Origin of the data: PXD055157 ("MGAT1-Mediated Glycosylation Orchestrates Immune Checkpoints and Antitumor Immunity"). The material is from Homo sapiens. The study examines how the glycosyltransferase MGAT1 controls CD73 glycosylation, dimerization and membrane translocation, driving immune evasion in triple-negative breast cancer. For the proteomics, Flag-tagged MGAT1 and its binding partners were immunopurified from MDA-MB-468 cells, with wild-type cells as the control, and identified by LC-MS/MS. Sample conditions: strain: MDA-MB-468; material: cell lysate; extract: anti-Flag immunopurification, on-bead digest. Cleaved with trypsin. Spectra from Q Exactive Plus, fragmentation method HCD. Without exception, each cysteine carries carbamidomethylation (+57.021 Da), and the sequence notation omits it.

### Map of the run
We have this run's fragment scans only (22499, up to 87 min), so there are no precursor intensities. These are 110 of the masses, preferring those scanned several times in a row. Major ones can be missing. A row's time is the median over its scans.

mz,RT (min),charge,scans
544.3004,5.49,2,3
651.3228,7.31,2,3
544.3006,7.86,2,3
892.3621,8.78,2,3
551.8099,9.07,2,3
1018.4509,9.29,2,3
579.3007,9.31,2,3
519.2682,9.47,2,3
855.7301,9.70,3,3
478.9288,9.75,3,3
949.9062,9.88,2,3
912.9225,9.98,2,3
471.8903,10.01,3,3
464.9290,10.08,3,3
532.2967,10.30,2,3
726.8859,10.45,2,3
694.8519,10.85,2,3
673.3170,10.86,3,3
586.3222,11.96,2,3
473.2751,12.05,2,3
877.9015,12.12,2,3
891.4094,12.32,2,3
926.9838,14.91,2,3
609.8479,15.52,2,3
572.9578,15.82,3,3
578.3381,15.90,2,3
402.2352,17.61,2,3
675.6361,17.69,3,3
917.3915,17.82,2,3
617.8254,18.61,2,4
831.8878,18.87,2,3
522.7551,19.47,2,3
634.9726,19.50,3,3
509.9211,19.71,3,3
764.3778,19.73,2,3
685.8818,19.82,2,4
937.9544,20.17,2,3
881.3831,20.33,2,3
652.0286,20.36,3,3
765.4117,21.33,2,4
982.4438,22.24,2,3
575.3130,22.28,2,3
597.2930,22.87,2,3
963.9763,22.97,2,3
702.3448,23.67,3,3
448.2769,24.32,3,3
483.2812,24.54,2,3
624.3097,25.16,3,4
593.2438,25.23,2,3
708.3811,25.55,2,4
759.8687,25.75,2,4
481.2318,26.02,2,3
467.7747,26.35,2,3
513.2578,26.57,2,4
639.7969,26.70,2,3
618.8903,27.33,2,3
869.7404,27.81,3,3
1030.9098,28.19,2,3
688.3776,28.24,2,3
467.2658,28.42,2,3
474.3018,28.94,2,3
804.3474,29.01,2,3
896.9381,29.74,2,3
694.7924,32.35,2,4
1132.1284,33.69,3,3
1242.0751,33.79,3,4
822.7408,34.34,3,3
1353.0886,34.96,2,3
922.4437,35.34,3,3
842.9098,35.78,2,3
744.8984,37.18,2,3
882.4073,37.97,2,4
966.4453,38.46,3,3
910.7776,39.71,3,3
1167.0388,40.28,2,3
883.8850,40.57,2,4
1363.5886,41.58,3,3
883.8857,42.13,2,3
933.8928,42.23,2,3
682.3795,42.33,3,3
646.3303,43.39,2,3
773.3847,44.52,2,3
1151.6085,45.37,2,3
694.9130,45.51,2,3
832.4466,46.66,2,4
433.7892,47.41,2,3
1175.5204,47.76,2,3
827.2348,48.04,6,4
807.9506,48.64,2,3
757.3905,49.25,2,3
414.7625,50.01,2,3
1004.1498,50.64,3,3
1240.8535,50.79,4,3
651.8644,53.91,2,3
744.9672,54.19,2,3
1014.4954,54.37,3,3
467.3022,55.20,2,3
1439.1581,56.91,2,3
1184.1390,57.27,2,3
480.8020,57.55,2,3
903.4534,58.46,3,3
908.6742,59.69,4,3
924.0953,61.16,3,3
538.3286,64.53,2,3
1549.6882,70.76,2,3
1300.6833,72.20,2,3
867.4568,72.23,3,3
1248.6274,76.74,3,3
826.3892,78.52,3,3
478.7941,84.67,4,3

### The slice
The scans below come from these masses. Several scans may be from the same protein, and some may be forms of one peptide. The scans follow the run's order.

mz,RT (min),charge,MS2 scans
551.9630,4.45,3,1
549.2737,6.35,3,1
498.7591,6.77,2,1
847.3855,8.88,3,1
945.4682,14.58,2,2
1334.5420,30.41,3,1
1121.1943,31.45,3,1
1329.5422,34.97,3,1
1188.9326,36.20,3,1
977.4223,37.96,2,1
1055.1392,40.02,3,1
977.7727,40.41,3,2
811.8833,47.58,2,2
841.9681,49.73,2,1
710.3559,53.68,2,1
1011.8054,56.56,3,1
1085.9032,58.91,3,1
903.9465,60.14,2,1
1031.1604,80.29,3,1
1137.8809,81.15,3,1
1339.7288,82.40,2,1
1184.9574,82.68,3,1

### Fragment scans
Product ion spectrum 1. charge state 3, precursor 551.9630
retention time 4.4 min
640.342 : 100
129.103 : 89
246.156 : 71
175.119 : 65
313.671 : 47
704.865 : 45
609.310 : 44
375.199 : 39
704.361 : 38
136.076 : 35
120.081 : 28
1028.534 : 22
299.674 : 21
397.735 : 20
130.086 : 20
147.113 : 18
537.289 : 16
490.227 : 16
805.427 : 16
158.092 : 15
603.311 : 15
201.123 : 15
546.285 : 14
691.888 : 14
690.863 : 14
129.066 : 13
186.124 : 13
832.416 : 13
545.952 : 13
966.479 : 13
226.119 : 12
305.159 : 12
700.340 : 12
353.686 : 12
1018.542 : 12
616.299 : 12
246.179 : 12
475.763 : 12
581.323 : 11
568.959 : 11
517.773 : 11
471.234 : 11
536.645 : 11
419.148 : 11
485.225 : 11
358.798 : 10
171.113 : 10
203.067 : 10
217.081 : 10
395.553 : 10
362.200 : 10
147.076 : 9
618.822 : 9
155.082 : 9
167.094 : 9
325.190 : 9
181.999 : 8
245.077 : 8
Best candidate: SRRPEPVQTLDEAR (confident, 99%)
Annotation: {"158.092": "y1-NH3", "175.119": "y1", "217.081": "int. DE-CO", "245.077": "int. DE", "246.156": "y2", "305.159": "b5-NH3++", "313.671": "b5++", "325.190": "int. PVQ", "353.686": "b6-NH3++", "362.200": "b6++", "375.199": "y3", "475.763": "b8++", "490.227": "y4", "517.773": "b9-NH3++", "545.952": "prec-H2O+++", "546.285": "prec-NH3+++", "603.311": "y5", "609.310": "b5-NH3", "618.822": "y11-H2O++", "640.342": "b11++", "704.361": "y6", "704.865": "b12++", "805.427": "b7-NH3", "832.416": "y7", "1028.534": "y9"}

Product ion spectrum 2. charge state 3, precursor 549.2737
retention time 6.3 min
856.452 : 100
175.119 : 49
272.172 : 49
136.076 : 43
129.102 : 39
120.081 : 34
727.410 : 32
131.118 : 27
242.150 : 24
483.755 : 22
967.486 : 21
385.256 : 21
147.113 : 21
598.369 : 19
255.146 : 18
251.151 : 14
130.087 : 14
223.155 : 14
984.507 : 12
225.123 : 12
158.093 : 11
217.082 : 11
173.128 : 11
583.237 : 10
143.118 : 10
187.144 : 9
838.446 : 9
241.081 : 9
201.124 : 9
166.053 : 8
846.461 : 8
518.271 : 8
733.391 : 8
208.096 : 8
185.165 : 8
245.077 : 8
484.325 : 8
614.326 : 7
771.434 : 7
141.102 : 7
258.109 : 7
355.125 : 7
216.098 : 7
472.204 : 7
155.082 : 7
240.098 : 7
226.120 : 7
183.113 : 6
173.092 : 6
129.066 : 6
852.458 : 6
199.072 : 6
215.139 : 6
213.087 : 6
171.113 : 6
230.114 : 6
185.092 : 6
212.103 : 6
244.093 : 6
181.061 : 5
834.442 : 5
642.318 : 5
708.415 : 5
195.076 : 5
Best candidate: ENERITISEDGNLR (fairly confident, 90%)
Annotation: {"158.093": "y1-NH3", "175.119": "y1", "216.098": "a2", "244.093": "b2", "355.125": "b3-H2O", "484.325": "int. RITI", "614.326": "a5", "642.318": "b5", "838.446": "b7-H2O", "856.452": "b7"}

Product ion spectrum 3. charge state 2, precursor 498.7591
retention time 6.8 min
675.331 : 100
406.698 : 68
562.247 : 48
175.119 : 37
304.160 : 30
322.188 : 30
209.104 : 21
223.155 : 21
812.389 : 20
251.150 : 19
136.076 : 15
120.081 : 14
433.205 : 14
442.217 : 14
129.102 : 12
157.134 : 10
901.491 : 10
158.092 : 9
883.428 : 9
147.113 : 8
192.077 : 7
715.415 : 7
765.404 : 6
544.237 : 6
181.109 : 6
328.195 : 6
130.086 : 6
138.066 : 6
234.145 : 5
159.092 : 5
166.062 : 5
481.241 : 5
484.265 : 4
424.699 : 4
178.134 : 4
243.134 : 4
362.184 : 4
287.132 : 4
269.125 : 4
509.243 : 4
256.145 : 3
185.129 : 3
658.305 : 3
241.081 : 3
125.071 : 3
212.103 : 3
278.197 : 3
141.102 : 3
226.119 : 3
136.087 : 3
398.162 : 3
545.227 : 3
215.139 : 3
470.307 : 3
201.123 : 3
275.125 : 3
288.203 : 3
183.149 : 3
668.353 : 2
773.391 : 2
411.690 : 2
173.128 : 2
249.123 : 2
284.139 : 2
Best candidate: LAHLEEER (confident, 99%)
Annotation: {"157.134": "a2", "158.092": "y1-NH3", "175.119": "y1", "181.109": "int. AH-CO", "185.129": "b2", "209.104": "int. AH", "215.139": "int. LE-CO", "223.155": "int. HL-CO", "243.134": "int. LE", "251.150": "int. HL", "287.132": "y2-NH3", "304.160": "y2", "322.188": "b3", "406.698": "y6++", "433.205": "y3", "442.217": "y7++", "544.237": "y4-H2O", "562.247": "y4", "658.305": "y5-NH3", "675.331": "y5", "812.389": "y6", "883.428": "y7"}

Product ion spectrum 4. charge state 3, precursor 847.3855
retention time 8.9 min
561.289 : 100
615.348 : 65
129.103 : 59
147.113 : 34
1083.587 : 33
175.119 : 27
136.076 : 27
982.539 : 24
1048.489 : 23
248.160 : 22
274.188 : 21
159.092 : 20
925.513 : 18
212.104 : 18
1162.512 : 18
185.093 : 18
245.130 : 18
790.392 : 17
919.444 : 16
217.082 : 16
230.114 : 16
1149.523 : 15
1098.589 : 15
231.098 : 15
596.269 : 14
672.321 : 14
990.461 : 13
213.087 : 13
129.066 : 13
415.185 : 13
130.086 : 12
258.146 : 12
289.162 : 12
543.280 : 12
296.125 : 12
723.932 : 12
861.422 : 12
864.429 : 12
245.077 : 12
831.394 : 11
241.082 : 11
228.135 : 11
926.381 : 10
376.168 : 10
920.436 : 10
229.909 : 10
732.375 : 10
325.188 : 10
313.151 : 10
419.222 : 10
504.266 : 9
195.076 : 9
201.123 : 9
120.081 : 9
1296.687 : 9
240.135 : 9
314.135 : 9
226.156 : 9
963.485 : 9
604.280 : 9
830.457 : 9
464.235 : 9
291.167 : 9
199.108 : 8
Best candidate: KPFMLDEEGDTQTEETQPSETK (confident, 99%)
Annotation: {"120.081": "imm. F", "129.103": "y1-H2O", "130.086": "y1-NH3", "147.113": "y1", "226.156": "b2", "248.160": "y2", "296.125": "int. PSE-H2O", "313.151": "int. QPS", "314.135": "int. PSE", "376.168": "int. PFM", "415.185": "int. PSET", "464.235": "y4", "504.266": "b4", "543.280": "y5-H2O", "561.289": "y5", "604.280": "int. PFMLD", "672.321": "y6-NH3", "732.375": "b6", "790.392": "y7", "861.422": "b7", "919.444": "y8", "990.461": "b8", "1048.489": "y9", "1149.523": "y10", "1162.512": "b10"}

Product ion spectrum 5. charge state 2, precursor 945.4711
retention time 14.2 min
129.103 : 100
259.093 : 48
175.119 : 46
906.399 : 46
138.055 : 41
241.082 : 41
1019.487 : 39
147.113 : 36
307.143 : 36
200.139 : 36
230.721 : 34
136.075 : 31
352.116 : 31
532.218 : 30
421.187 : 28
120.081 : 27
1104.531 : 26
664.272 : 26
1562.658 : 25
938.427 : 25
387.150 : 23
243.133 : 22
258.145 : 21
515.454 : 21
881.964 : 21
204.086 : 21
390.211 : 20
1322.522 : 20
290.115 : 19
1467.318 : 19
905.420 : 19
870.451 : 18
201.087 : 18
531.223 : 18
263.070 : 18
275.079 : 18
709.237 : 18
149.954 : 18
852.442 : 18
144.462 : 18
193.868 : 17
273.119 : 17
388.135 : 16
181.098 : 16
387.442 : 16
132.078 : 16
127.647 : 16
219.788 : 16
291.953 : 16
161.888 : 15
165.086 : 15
Best candidate: not identified

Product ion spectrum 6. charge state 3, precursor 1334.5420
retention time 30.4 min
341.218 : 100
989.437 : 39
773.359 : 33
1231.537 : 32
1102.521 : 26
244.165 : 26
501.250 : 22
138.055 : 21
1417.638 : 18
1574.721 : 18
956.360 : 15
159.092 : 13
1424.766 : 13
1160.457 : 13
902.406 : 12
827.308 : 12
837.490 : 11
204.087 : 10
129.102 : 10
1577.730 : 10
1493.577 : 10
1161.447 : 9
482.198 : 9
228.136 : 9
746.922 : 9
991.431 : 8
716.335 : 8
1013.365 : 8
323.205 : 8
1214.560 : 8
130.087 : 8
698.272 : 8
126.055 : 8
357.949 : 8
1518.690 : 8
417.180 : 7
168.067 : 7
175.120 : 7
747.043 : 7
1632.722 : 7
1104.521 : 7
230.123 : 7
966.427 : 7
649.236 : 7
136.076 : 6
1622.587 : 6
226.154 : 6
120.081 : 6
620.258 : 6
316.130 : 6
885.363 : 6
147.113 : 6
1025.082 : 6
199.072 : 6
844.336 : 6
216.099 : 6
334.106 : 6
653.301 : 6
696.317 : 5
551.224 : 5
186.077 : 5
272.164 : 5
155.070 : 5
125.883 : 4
Best candidate: GEGTHSEEEGFAM(ox)DEEDSDGELNTWELSEGTNCPPK via the M+2 peak (confident, 98%)
Annotation: {"120.081": "imm. F", "129.102": "y1-H2O", "130.087": "y1-NH3", "147.113": "y1", "159.092": "imm. W", "216.099": "a3", "226.154": "y2-H2O", "228.136": "int. LN", "244.165": "y2", "316.130": "int. WE", "323.205": "y3-H2O", "334.106": "int. AM(ox)D", "341.218": "y3", "482.198": "b5", "501.250": "y4", "551.224": "b6-H2O", "698.272": "b7", "716.335": "y6", "773.359": "y7", "827.308": "b8", "885.363": "y8-NH3", "902.406": "y8", "956.360": "b9", "966.427": "y17++", "989.437": "y9", "1013.365": "b10", "1102.521": "y10", "1160.457": "b11", "1417.638": "y12", "1493.577": "b14", "1518.690": "y13", "1622.587": "b15", "1632.722": "y14"}

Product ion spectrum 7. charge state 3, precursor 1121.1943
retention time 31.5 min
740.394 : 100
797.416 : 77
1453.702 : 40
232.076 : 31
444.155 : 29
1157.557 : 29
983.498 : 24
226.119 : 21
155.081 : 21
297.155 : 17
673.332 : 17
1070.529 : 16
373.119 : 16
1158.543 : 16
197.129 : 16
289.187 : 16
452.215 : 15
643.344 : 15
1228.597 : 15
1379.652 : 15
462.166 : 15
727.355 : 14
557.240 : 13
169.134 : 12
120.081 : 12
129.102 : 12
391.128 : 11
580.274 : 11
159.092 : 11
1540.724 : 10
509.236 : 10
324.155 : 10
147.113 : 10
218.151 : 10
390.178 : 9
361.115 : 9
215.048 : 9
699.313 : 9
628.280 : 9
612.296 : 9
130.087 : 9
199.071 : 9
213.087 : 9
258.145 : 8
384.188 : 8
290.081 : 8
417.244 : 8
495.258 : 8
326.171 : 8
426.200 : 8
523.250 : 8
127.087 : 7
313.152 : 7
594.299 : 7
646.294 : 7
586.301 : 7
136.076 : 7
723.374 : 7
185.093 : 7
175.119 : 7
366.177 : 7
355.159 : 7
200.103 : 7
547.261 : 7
Best candidate: ACETIAAQDTSSPVFGGQSPGAASSWGPPEQAAK via the M+1 peak (fairly confident, 95%)
Annotation: {"120.081": "imm. F", "127.087": "int. PG-CO", "129.102": "y1-H2O", "130.087": "y1-NH3", "147.113": "y1", "155.081": "int. PG", "159.092": "imm. W", "169.134": "int. PV-CO", "185.093": "int. SP", "197.129": "int. PV", "200.103": "int. AQ", "218.151": "y2", "226.119": "int. PGA", "232.076": "b2", "289.187": "y3", "290.081": "int. CE", "297.155": "int. PGAA", "313.152": "int. QSP", "324.155": "int. PPE", "355.159": "int. PEQ", "361.115": "b3", "373.119": "int. CET-H2O", "384.188": "int. PGAAS", "390.178": "int. FGGQ", "391.128": "int. CET", "417.244": "y4", "426.200": "int. PEQA", "444.155": "b4-H2O", "452.215": "int. PPEQ", "462.166": "b4", "523.250": "int. PPEQA", "557.240": "b5-H2O", "586.301": "int. PVFGGQ", "628.280": "b6-H2O", "643.344": "y6", "646.294": "b6", "699.313": "b7-H2O", "723.374": "y7-NH3", "727.355": "y15++", "740.394": "y7", "797.416": "y8", "983.498": "y9", "1070.529": "y10", "1157.557": "y11", "1228.597": "y12", "1453.702": "y15", "1540.724": "y16"}

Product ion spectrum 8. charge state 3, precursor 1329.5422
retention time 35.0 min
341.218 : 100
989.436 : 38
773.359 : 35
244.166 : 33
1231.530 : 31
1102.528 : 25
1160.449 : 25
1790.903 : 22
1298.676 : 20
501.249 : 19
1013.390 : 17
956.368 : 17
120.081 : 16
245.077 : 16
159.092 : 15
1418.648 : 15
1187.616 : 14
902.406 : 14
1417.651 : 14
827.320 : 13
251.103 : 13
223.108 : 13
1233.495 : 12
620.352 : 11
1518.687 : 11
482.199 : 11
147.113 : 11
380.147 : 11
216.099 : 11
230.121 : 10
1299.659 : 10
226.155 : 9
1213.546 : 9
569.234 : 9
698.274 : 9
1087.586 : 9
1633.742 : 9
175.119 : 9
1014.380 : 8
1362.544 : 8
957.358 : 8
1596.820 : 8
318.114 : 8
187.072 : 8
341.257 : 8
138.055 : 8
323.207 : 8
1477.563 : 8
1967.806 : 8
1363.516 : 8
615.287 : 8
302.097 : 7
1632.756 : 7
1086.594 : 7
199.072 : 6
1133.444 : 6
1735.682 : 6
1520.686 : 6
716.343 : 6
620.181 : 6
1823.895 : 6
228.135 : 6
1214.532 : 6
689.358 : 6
Best candidate: GEGTHSEEEGFAMDEEDSDGELNTWELSEGTNCPPK via the M+3 peak (leaning, 80%); or GEGTHSEEEGFAMDEEDSDGELN(deam)TWELSEGTNCPPK via the M+2 peak (doubtful, 20%)
The 1 Da shift has two readings: isotope or deamidation.
Annotation for the first candidate: {"120.081": "imm. F", "147.113": "y1", "159.092": "imm. W", "187.072": "b2", "216.099": "a3", "226.155": "y2-H2O", "228.135": "int. LN", "244.166": "y2", "245.077": "int. DE", "302.097": "int. DGE", "318.114": "int. AMD", "323.207": "y3-H2O", "341.218": "y3", "482.199": "b5", "501.249": "y4", "569.234": "b6", "615.287": "y5", "698.274": "b7", "716.343": "y6", "773.359": "y7", "827.320": "b8", "902.406": "y8", "956.368": "b9", "989.436": "y9", "1013.390": "b10", "1102.528": "y10", "1160.449": "b11", "1213.546": "y11-H2O", "1214.532": "y11-NH3", "1362.544": "b13", "1417.651": "y12", "1418.648": "y12 isotope", "1477.563": "b14", "1518.687": "y13", "1632.756": "y14"}

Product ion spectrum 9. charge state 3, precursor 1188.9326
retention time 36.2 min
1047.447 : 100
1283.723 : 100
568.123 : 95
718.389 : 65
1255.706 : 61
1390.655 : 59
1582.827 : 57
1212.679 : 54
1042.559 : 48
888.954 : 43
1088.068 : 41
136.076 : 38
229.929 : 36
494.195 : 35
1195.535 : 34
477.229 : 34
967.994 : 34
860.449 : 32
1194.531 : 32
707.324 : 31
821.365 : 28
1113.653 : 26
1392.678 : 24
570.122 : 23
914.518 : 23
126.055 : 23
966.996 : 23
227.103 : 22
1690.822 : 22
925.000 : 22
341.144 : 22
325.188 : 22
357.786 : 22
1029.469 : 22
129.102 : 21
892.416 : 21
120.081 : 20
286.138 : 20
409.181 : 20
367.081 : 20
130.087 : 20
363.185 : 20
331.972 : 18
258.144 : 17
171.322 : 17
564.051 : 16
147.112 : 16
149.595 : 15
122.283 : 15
Best candidate: GIYLRDPVQVAAPSDHGVGIEPVFPENTENSEK (confident, 99%)
Annotation: {"120.081": "imm. F", "129.102": "y1-H2O", "130.087": "y1-NH3", "136.076": "imm. Y", "147.112": "y1", "227.103": "int. EP", "258.144": "y2-H2O", "325.188": "int. PVQ", "341.144": "int. PEN", "363.185": "y3", "409.181": "int. DHGV", "477.229": "y4", "707.324": "y6", "718.389": "b6", "821.365": "y7", "860.449": "b16++", "888.954": "b17++", "914.518": "b8", "966.996": "b19++", "1042.559": "b9", "1047.447": "y9", "1088.068": "b21++", "1194.531": "y10", "1195.535": "y10 isotope", "1212.679": "b11", "1283.723": "b12", "1390.655": "y12", "1582.827": "b15"}

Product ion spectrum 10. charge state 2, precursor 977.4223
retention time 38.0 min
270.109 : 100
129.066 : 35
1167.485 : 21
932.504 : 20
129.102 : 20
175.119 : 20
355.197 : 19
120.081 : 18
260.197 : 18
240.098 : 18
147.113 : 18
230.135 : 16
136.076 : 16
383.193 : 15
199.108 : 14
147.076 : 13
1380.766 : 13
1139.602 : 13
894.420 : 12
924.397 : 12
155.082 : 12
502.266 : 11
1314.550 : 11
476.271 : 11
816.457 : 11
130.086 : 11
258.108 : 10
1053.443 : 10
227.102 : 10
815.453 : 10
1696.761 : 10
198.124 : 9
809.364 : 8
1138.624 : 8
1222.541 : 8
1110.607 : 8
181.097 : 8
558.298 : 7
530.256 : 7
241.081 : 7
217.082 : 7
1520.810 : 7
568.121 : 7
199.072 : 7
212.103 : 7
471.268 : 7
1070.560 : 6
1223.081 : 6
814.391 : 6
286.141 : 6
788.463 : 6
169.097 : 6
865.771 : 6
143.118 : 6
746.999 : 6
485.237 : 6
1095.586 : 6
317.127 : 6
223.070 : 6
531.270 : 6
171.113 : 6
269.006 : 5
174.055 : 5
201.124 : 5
Best candidate: EQPGDLFNEDW(diox)DSELK (fairly confident, 85%); or something else (doubtful, 15%)
Annotation: {"120.081": "imm. F", "129.102": "y1-H2O", "130.086": "y1-NH3", "147.113": "y1", "240.098": "b2-H2O", "241.081": "b2-NH3", "258.108": "b2", "260.197": "y2", "270.109": "int. PGD", "286.141": "int. GDL", "383.193": "int. PGDL", "476.271": "y4", "809.364": "y6", "924.397": "y7", "1053.443": "y8", "1167.485": "y9", "1314.550": "y10", "1696.761": "y14"}

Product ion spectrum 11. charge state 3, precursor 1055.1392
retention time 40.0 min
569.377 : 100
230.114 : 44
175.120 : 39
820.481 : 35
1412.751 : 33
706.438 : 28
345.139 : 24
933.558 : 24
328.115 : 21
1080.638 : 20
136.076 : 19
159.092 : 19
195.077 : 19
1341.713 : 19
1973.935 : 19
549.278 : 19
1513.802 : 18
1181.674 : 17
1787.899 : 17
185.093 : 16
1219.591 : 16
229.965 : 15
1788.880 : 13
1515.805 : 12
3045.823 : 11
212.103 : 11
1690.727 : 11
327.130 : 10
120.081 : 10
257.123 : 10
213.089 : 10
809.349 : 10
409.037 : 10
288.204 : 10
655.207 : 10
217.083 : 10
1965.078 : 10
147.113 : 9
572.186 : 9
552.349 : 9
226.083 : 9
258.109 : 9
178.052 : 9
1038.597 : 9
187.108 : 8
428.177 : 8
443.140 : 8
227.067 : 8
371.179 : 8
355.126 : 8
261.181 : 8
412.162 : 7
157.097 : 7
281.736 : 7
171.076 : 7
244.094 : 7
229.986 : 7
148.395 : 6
Best candidate: TQDTEDDEGAQWNCTACTFLNHPALIR (confident, 99%)
Annotation: {"120.081": "imm. F", "159.092": "imm. W", "175.120": "y1", "212.103": "b2-H2O", "213.089": "b2-NH3", "217.083": "int. DT", "230.114": "b2", "244.094": "int. QD", "257.123": "int. GAQ", "258.109": "int. EGA", "288.204": "y2", "327.130": "b3-H2O", "328.115": "b3-NH3", "345.139": "b3", "428.177": "b4-H2O", "552.349": "y5-NH3", "569.377": "y5", "706.438": "y6", "820.481": "y7", "933.558": "y8", "1080.638": "y9", "1181.674": "y10", "1341.713": "y11", "1412.751": "y12", "1513.802": "y13", "1973.935": "y16"}

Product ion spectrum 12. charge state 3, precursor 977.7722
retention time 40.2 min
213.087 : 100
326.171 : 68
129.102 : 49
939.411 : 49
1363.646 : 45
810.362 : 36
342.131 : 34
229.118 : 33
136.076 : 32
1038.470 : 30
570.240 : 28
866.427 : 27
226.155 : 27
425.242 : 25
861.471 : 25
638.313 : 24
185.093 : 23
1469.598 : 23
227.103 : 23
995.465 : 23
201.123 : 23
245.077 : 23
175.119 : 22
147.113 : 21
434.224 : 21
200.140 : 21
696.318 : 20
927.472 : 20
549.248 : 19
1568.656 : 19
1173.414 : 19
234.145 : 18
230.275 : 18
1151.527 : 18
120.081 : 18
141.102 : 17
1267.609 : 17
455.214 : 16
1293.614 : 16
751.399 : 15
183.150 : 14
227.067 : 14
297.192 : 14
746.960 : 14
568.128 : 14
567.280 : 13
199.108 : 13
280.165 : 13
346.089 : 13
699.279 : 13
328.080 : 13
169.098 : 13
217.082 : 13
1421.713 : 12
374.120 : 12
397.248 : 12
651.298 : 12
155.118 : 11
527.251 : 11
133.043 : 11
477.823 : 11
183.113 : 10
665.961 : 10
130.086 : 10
Best candidate: APKPEDIDEEDDDVPDLVENFDEASK (confident, 99%)
Annotation: {"120.081": "imm. F", "129.102": "y1-H2O", "130.086": "y1-NH3", "141.102": "a2", "147.113": "y1", "169.098": "b2", "234.145": "y2", "280.165": "b3-NH3", "297.192": "b3", "326.171": "int. PDL", "342.131": "int. PED", "346.089": "int. DDD", "374.120": "int. DEE", "425.242": "int. VPDL", "434.224": "y4", "455.214": "int. PEDI", "549.248": "y5", "567.280": "y10-H2O++", "570.240": "int. PEDID", "638.313": "b6", "696.318": "y6", "699.279": "int. PEDIDE", "751.399": "b7", "810.362": "y7", "866.427": "b8", "939.411": "y8", "995.465": "b9", "1038.470": "y9", "1363.646": "y12", "1469.598": "b13", "1568.656": "b14"}

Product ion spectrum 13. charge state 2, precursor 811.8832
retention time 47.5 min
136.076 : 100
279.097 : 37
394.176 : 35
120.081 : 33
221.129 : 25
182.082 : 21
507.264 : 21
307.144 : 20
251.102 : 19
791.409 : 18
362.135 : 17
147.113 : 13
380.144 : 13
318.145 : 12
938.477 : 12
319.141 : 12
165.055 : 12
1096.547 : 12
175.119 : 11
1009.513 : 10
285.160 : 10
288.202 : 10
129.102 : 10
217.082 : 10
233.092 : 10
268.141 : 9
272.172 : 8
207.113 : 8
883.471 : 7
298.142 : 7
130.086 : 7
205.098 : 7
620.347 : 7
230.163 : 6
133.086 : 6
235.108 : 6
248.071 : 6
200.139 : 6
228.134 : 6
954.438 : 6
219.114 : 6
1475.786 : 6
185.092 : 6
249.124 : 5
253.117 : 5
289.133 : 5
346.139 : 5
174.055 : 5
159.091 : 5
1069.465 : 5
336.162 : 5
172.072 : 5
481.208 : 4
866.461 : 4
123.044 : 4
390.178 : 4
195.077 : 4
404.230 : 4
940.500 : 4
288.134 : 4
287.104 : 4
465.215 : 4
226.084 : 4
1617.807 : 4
Best candidate: YDTFSAFGNILSCK (confident, 99%)
Annotation: {"120.081": "imm. F", "129.102": "y1-H2O", "130.086": "y1-NH3", "136.076": "imm. Y", "147.113": "y1", "172.072": "int. GN", "200.139": "int. NI-CO", "205.098": "int. FG", "207.113": "int. FS-CO", "217.082": "int. DT", "219.114": "int. AF", "221.129": "int. TF-CO", "228.134": "int. NI", "235.108": "int. FS", "248.071": "int. SC", "249.124": "int. TF", "251.102": "a2", "279.097": "b2", "289.133": "y2-H2O", "307.144": "y2", "319.141": "int. FGN", "362.135": "b3-H2O", "380.144": "b3", "390.178": "int. AFGN", "394.176": "y3", "507.264": "y4", "620.347": "y5", "791.409": "y7", "938.477": "y8", "1009.513": "y9", "1096.547": "y10"}

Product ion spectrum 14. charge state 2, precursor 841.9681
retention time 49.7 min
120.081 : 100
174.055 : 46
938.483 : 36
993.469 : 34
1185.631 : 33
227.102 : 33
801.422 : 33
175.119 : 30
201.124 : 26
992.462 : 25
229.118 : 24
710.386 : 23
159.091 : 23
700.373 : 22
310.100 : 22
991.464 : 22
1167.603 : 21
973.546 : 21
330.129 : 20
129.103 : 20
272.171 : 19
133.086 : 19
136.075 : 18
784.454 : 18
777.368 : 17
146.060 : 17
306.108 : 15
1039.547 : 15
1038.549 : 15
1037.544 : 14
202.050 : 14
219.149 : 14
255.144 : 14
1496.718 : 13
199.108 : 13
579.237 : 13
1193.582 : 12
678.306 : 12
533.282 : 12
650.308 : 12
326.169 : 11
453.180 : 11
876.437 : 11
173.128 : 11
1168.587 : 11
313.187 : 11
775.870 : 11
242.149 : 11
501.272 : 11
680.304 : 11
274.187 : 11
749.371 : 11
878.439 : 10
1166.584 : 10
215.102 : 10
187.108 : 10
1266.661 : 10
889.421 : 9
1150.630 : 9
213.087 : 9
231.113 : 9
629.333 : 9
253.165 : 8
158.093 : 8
Best candidate: DLLRPDVVLETAWR (leaning, 80%); or something else (doubtful, 20%)
Annotation: {"158.093": "y1-NH3", "159.091": "imm. W", "175.119": "y1", "201.124": "a2", "229.118": "b2", "533.282": "y4", "710.386": "b6", "784.454": "y13++", "973.546": "y8", "1150.630": "b10", "1167.603": "y10-H2O", "1168.587": "y10-NH3", "1185.631": "y10"}

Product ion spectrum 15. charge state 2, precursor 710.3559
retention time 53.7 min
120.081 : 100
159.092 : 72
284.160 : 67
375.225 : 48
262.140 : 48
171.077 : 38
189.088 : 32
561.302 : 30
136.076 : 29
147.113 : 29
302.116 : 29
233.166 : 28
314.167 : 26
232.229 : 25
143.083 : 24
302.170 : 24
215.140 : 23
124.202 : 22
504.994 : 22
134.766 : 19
Best candidate: STLAEIEDWLDK (confident, 99%)
Annotation: {"147.113": "y1", "159.092": "imm. W", "171.077": "b2-H2O", "189.088": "b2", "215.140": "int. TL", "262.140": "y2", "284.160": "b3-H2O", "302.116": "int. DW", "302.170": "b3", "375.225": "y3", "561.302": "y4"}

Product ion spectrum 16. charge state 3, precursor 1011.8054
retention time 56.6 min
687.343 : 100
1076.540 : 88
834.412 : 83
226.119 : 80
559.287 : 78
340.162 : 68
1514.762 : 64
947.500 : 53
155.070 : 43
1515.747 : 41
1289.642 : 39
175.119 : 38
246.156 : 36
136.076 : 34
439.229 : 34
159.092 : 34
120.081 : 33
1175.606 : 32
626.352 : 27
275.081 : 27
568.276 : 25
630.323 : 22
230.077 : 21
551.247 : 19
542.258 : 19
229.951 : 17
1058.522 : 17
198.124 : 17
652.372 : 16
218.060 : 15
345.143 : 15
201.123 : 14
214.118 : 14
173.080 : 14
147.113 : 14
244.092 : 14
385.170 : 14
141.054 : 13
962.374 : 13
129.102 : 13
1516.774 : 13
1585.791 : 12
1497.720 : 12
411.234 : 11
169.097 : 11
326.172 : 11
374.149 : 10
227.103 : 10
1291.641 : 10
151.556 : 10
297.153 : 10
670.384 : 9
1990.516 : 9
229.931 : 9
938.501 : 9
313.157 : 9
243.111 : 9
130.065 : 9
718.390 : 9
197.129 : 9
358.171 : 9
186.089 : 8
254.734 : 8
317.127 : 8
Best candidate: GCGVGQMDWTQDLAPQNVELFGAPSEAR (confident, 99%)
Annotation: {"120.081": "imm. F", "159.092": "imm. W", "169.097": "int. AP", "175.119": "y1", "186.089": "int. GQ", "198.124": "int. PQ-CO", "214.118": "int. NV", "218.060": "b2", "226.119": "int. PQ", "243.111": "int. QN", "244.092": "int. QD", "246.156": "y2", "275.081": "b3", "317.127": "int. CGV", "340.162": "int. PQN", "345.143": "int. TQD", "358.171": "y3-NH3", "374.149": "b4", "385.170": "int. APSE", "439.229": "int. PQNV", "542.258": "y5-NH3", "559.287": "y5", "568.276": "int. PQNVE", "630.323": "y6", "687.343": "y7", "834.412": "y8", "947.500": "y9", "1058.522": "y10-H2O", "1076.540": "y10", "1175.606": "y11", "1289.642": "y12", "1497.720": "y14-NH3", "1514.762": "y14", "1585.791": "y15"}

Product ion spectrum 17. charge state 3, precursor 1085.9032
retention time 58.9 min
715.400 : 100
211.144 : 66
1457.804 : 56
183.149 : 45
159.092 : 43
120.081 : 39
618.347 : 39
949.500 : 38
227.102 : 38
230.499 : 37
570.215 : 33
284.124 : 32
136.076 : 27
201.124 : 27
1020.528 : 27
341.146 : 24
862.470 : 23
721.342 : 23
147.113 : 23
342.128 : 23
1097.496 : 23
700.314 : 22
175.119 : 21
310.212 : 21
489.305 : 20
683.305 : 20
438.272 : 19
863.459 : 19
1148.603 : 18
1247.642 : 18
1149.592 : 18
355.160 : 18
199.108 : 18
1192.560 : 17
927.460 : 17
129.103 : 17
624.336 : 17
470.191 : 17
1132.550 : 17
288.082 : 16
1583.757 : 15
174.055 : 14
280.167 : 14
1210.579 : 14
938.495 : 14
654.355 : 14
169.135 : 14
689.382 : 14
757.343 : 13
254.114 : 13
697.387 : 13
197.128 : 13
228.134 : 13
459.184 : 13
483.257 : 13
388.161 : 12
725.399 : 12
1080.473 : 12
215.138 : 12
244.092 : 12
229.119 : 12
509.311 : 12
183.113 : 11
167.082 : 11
Best candidate: QESNQIGPEGGILSSTTVPLVQASFPEGALTK (fairly confident, 90%)
Annotation: {"120.081": "imm. F", "129.103": "y1-H2O", "147.113": "y1", "169.135": "int. VP-CO", "183.113": "int. LS-H2O", "183.149": "int. PL-CO", "197.128": "int. VP", "199.108": "int. PE-CO", "201.124": "int. LS", "211.144": "int. PL", "215.138": "int. LT", "227.102": "int. PE", "228.134": "int. VQ", "244.092": "int. EGG", "284.124": "int. GPE", "310.212": "int. VPL", "341.146": "int. GPEG", "355.160": "int. PEGA", "438.272": "int. PLVQ", "459.184": "b4", "489.305": "y5", "509.311": "int. PLVQA", "570.215": "b5-NH3", "618.347": "y6", "624.336": "y12++", "683.305": "b6-NH3", "697.387": "y7-H2O", "715.400": "y7", "757.343": "b7", "862.470": "y8", "949.500": "y9", "1020.528": "y10", "1097.496": "b11", "1148.603": "y11", "1192.560": "b12-H2O", "1210.579": "b12", "1457.804": "y14"}

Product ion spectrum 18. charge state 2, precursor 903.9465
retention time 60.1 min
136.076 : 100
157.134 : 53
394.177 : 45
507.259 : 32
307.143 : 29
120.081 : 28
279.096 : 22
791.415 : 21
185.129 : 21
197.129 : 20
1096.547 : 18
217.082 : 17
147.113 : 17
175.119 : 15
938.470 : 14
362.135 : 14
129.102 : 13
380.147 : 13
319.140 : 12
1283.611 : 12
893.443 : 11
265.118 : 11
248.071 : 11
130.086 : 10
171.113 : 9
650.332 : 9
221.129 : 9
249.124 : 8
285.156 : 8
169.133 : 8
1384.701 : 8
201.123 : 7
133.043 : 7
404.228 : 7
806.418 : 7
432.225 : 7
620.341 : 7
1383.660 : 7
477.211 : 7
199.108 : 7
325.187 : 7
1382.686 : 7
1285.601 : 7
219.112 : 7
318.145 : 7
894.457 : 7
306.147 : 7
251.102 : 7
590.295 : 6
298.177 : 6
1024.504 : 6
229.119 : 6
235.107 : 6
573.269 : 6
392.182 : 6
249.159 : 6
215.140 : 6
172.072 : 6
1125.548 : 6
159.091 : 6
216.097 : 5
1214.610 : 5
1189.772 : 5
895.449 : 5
Against scan 13, the neutral mass is about 184.13 Da heavier. The peaks in common include that scan's y1, y2, y3, y4, y5, y7, y8 and y10.
Best candidate: ALYDTFSAFGNILSCK (confident, 99%)
Annotation: {"120.081": "imm. F", "129.102": "y1-H2O", "130.086": "y1-NH3", "133.043": "imm. C(cam)", "136.076": "imm. Y", "147.113": "y1", "157.134": "a2", "172.072": "int. GN", "185.129": "b2", "201.123": "int. LS", "217.082": "int. DT", "219.112": "int. AF", "221.129": "int. TF-CO", "235.107": "int. FS", "248.071": "int. SC", "249.124": "int. TF", "251.102": "int. YD-CO", "279.096": "int. YD", "285.156": "int. GNI", "306.147": "int. FSA", "307.143": "y2", "319.140": "int. FGN", "362.135": "int. YDT-H2O", "380.147": "int. YDT", "392.182": "int. LYD", "394.177": "y3", "432.225": "int. FGNI", "507.259": "y4", "620.341": "y5", "791.415": "y7", "938.470": "y8", "1096.547": "y10", "1283.611": "b12-NH3"}

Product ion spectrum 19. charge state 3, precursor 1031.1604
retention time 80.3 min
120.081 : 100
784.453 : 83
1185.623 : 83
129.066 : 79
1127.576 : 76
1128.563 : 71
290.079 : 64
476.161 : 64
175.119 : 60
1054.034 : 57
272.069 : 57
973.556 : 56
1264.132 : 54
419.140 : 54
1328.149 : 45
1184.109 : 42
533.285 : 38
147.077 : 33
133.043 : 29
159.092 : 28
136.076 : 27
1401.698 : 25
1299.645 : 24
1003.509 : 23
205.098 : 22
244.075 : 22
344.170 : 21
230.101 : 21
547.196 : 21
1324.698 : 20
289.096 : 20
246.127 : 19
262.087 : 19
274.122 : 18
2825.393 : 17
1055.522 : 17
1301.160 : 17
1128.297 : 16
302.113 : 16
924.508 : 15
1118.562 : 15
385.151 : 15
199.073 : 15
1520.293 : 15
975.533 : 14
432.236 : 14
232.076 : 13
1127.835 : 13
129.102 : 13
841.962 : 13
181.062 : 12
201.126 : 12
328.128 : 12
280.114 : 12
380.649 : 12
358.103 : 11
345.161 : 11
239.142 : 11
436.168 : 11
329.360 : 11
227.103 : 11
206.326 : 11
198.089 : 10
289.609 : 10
Best candidate: ECFGACLFTCYDLLRPDVVLETAWR (confident, 99%)
Annotation: {"120.081": "imm. F", "129.066": "int. GA", "133.043": "imm. C(cam)", "136.076": "imm. Y", "159.092": "imm. W", "175.119": "y1", "205.098": "int. FG", "232.076": "int. AC", "246.127": "int. CL-CO", "262.087": "a2", "272.069": "b2-H2O", "274.122": "int. CL", "289.096": "int. GAC", "290.079": "b2", "344.170": "y2-NH3", "345.161": "int. ACL", "419.140": "b3-H2O", "432.236": "y3", "436.168": "int. CFGA", "476.161": "b4-H2O", "533.285": "y4", "547.196": "b5-H2O", "784.453": "y13++", "841.962": "y14++", "973.556": "y8", "1003.509": "y16++", "1054.034": "y17++", "1118.562": "y18-H2O++", "1127.576": "y18++", "1184.109": "y19++", "1185.623": "y10", "1264.132": "y20++", "1299.645": "y21++", "1324.698": "y11-NH3", "1328.149": "y22++", "1401.698": "y23++"}

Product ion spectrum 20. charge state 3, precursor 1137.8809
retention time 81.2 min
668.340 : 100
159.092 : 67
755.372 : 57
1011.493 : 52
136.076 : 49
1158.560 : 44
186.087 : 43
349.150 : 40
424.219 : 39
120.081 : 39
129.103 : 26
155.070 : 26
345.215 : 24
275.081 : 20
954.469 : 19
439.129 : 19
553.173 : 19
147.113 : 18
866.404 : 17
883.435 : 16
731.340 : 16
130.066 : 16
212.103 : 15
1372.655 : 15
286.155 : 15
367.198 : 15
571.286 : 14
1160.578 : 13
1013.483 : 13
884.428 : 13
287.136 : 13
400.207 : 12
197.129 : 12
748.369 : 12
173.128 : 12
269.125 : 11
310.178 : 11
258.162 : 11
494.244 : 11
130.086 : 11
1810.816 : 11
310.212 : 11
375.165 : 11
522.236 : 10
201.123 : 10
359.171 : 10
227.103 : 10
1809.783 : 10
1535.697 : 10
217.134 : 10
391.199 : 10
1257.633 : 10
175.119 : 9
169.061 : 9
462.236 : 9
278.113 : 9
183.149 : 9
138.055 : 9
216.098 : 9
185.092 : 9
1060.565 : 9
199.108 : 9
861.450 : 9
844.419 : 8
Best candidate: ANYLSQALQAGTVWVNCYDVFGAQSPFGGYK (confident, 99%)
Annotation: {"120.081": "imm. F", "129.103": "y1-H2O", "130.086": "y1-NH3", "136.076": "imm. Y", "147.113": "y1", "159.092": "imm. W", "169.061": "b2-NH3", "173.128": "int. LS-CO", "185.092": "int. SP", "186.087": "b2", "201.123": "int. LS", "216.098": "int. SQ", "258.162": "int. VW-CO", "269.125": "int. SQA-H2O", "275.081": "int. NC", "278.113": "int. NY", "286.155": "int. VW", "287.136": "int. SQA", "310.178": "y2", "349.150": "b3", "359.171": "int. PFGG", "367.198": "y3", "391.199": "int. NYL", "424.219": "y4", "439.129": "int. CYD", "462.236": "b4", "522.236": "int. PFGGY", "553.173": "int. NCYD", "571.286": "y5", "668.340": "y6", "731.340": "b7-NH3", "748.369": "b7", "755.372": "y7", "844.419": "b8-NH3", "861.450": "b8", "866.404": "y8-NH3", "883.435": "y8", "954.469": "y9", "1011.493": "y10", "1158.560": "y11", "1257.633": "y12", "1372.655": "y13", "1809.783": "y16"}

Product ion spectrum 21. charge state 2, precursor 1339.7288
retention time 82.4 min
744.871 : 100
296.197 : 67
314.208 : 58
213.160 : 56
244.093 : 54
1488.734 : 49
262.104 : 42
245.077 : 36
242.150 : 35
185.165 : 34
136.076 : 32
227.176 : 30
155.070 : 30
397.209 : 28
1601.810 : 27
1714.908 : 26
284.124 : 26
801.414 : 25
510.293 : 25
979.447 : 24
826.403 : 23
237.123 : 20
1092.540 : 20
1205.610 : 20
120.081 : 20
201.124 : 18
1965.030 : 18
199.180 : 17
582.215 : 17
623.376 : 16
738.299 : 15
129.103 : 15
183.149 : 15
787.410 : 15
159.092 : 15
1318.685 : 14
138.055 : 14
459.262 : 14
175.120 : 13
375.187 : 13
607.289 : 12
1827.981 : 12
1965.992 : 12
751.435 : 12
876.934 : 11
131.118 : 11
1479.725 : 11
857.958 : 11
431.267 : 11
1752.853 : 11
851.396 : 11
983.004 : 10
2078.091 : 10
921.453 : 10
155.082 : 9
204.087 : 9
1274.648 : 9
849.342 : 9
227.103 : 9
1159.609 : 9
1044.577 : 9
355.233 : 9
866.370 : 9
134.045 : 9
Best candidate: IVTYPGELLLQGVHDDVDIILLQD (fairly confident, 90%)
Annotation: {"134.045": "y1", "136.076": "imm. Y", "185.165": "a2", "213.160": "b2", "244.093": "y2-H2O", "245.077": "y2-NH3", "262.104": "y2", "284.124": "int. PGE", "296.197": "b3-H2O", "314.208": "b3", "355.233": "int. LLQ", "375.187": "y3", "397.209": "int. PGEL", "459.262": "b4-H2O", "510.293": "int. PGELL", "623.376": "int. PGELLL", "983.004": "b18++", "2078.091": "b19"}

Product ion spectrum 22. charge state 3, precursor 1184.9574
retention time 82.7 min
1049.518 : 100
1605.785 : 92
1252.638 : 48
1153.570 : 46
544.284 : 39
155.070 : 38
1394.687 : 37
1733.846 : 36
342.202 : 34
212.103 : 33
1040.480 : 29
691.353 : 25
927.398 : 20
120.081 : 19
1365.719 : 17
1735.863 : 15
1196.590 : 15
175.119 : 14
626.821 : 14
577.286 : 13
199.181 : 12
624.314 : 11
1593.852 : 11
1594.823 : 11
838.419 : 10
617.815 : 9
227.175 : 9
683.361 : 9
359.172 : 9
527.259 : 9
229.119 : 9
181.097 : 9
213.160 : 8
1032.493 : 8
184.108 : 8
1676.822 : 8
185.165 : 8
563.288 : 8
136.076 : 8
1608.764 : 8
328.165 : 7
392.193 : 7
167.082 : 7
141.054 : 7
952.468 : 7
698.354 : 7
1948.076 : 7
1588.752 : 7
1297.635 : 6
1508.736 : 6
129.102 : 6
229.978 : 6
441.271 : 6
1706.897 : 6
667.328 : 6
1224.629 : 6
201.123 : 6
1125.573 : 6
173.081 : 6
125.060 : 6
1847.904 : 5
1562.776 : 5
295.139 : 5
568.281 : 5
Best candidate: GTSQLHGMDLLVLLDLIGAPNPTFPNFFPNSAR (confident, 99%)
Annotation: {"120.081": "imm. F", "175.119": "y1", "184.108": "int. PN-CO", "185.165": "int. LV-CO", "199.181": "int. LL-CO", "201.123": "int. DL-CO", "212.103": "int. PN", "213.160": "int. LV", "227.175": "int. LL", "229.119": "int. DL", "342.202": "int. DLL", "359.172": "int. FPN", "441.271": "int. DLLV", "527.259": "y5-NH3", "544.284": "y5", "568.281": "b11-H2O++", "577.286": "b11++", "617.815": "b12-H2O++", "624.314": "b6", "626.821": "b12++", "683.361": "b13++", "691.353": "y6", "838.419": "y7", "927.398": "b9", "952.468": "y8", "1032.493": "y9-NH3", "1040.480": "b10", "1049.518": "y9", "1125.573": "a11", "1153.570": "b11", "1196.590": "y10", "1252.638": "b12", "1297.635": "y11", "1365.719": "b13", "1394.687": "y12", "1508.736": "y13", "1588.752": "y14-NH3", "1593.852": "b15", "1605.785": "y14", "1676.822": "y15", "1706.897": "b16", "1733.846": "y16", "1948.076": "b19"}

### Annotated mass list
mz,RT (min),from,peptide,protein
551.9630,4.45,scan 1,SRRPEPVQTLDEAR,WDR83
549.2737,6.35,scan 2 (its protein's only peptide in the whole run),ENERITISEDGNLR,CNTN4 (rests on one peptide)
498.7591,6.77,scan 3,LAHLEEER,MYH9 (or a close relative)
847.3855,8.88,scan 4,KPFMLDEEGDTQTEETQPSETK,EIF2S2
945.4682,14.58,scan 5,not assigned,-
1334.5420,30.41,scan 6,GEGTHSEEEGFAM(ox)DEEDSDGELNTWELSEGTNCPPK via the M+2 peak,COPRS
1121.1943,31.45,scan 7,ACETIAAQDTSSPVFGGQSPGAASSWGPPEQAAK via the M+1 peak,LTBP1
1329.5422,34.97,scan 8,GEGTHSEEEGFAMDEEDSDGELNTWELSEGTNCPPK via the M+3 peak (uncertain),COPRS
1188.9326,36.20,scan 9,GIYLRDPVQVAAPSDHGVGIEPVFPENTENSEK,TPP2
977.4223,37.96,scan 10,EQPGDLFNEDW(diox)DSELK,COPRS
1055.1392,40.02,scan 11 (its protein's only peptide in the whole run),TQDTEDDEGAQWNCTACTFLNHPALIR,TAB2 (rests on one peptide)
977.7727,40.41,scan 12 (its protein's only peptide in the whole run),APKPEDIDEEDDDVPDLVENFDEASK,BTF3L4 (rests on one peptide)
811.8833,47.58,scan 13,YDTFSAFGNILSCK,PABPC1 (or a close relative)
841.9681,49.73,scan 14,DLLRPDVVLETAWR (uncertain),"CLTC, if the peptide is right"
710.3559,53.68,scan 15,STLAEIEDWLDK,MYOF
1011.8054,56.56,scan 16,GCGVGQMDWTQDLAPQNVELFGAPSEAR,TNKS1BP1
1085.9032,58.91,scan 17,QESNQIGPEGGILSSTTVPLVQASFPEGALTK,ANK3
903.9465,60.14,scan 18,ALYDTFSAFGNILSCK,PABPC1 (or a close relative)
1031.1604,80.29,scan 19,ECFGACLFTCYDLLRPDVVLETAWR,CLTC
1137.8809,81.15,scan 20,ANYLSQALQAGTVWVNCYDVFGAQSPFGGYK,ALDH2
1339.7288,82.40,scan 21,IVTYPGELLLQGVHDDVDIILLQD,ABRACL
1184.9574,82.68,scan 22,GTSQLHGMDLLVLLDLIGAPNPTFPNFFPNSAR,QPCT

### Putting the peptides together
- Scans 6, 8 and 10: 2 peptides of Coordinator of PRMT5 and differentiation stimulator (COPRS, Q9NQ92). These scans cover residues 70-121 of its 184 residues.
- Scans 13 and 18: 2 peptides of Polyadenylate-binding protein 1 (PABPC1, P11940). These scans cover residues 114-129 of its 636 residues. Each could also come from a close relative.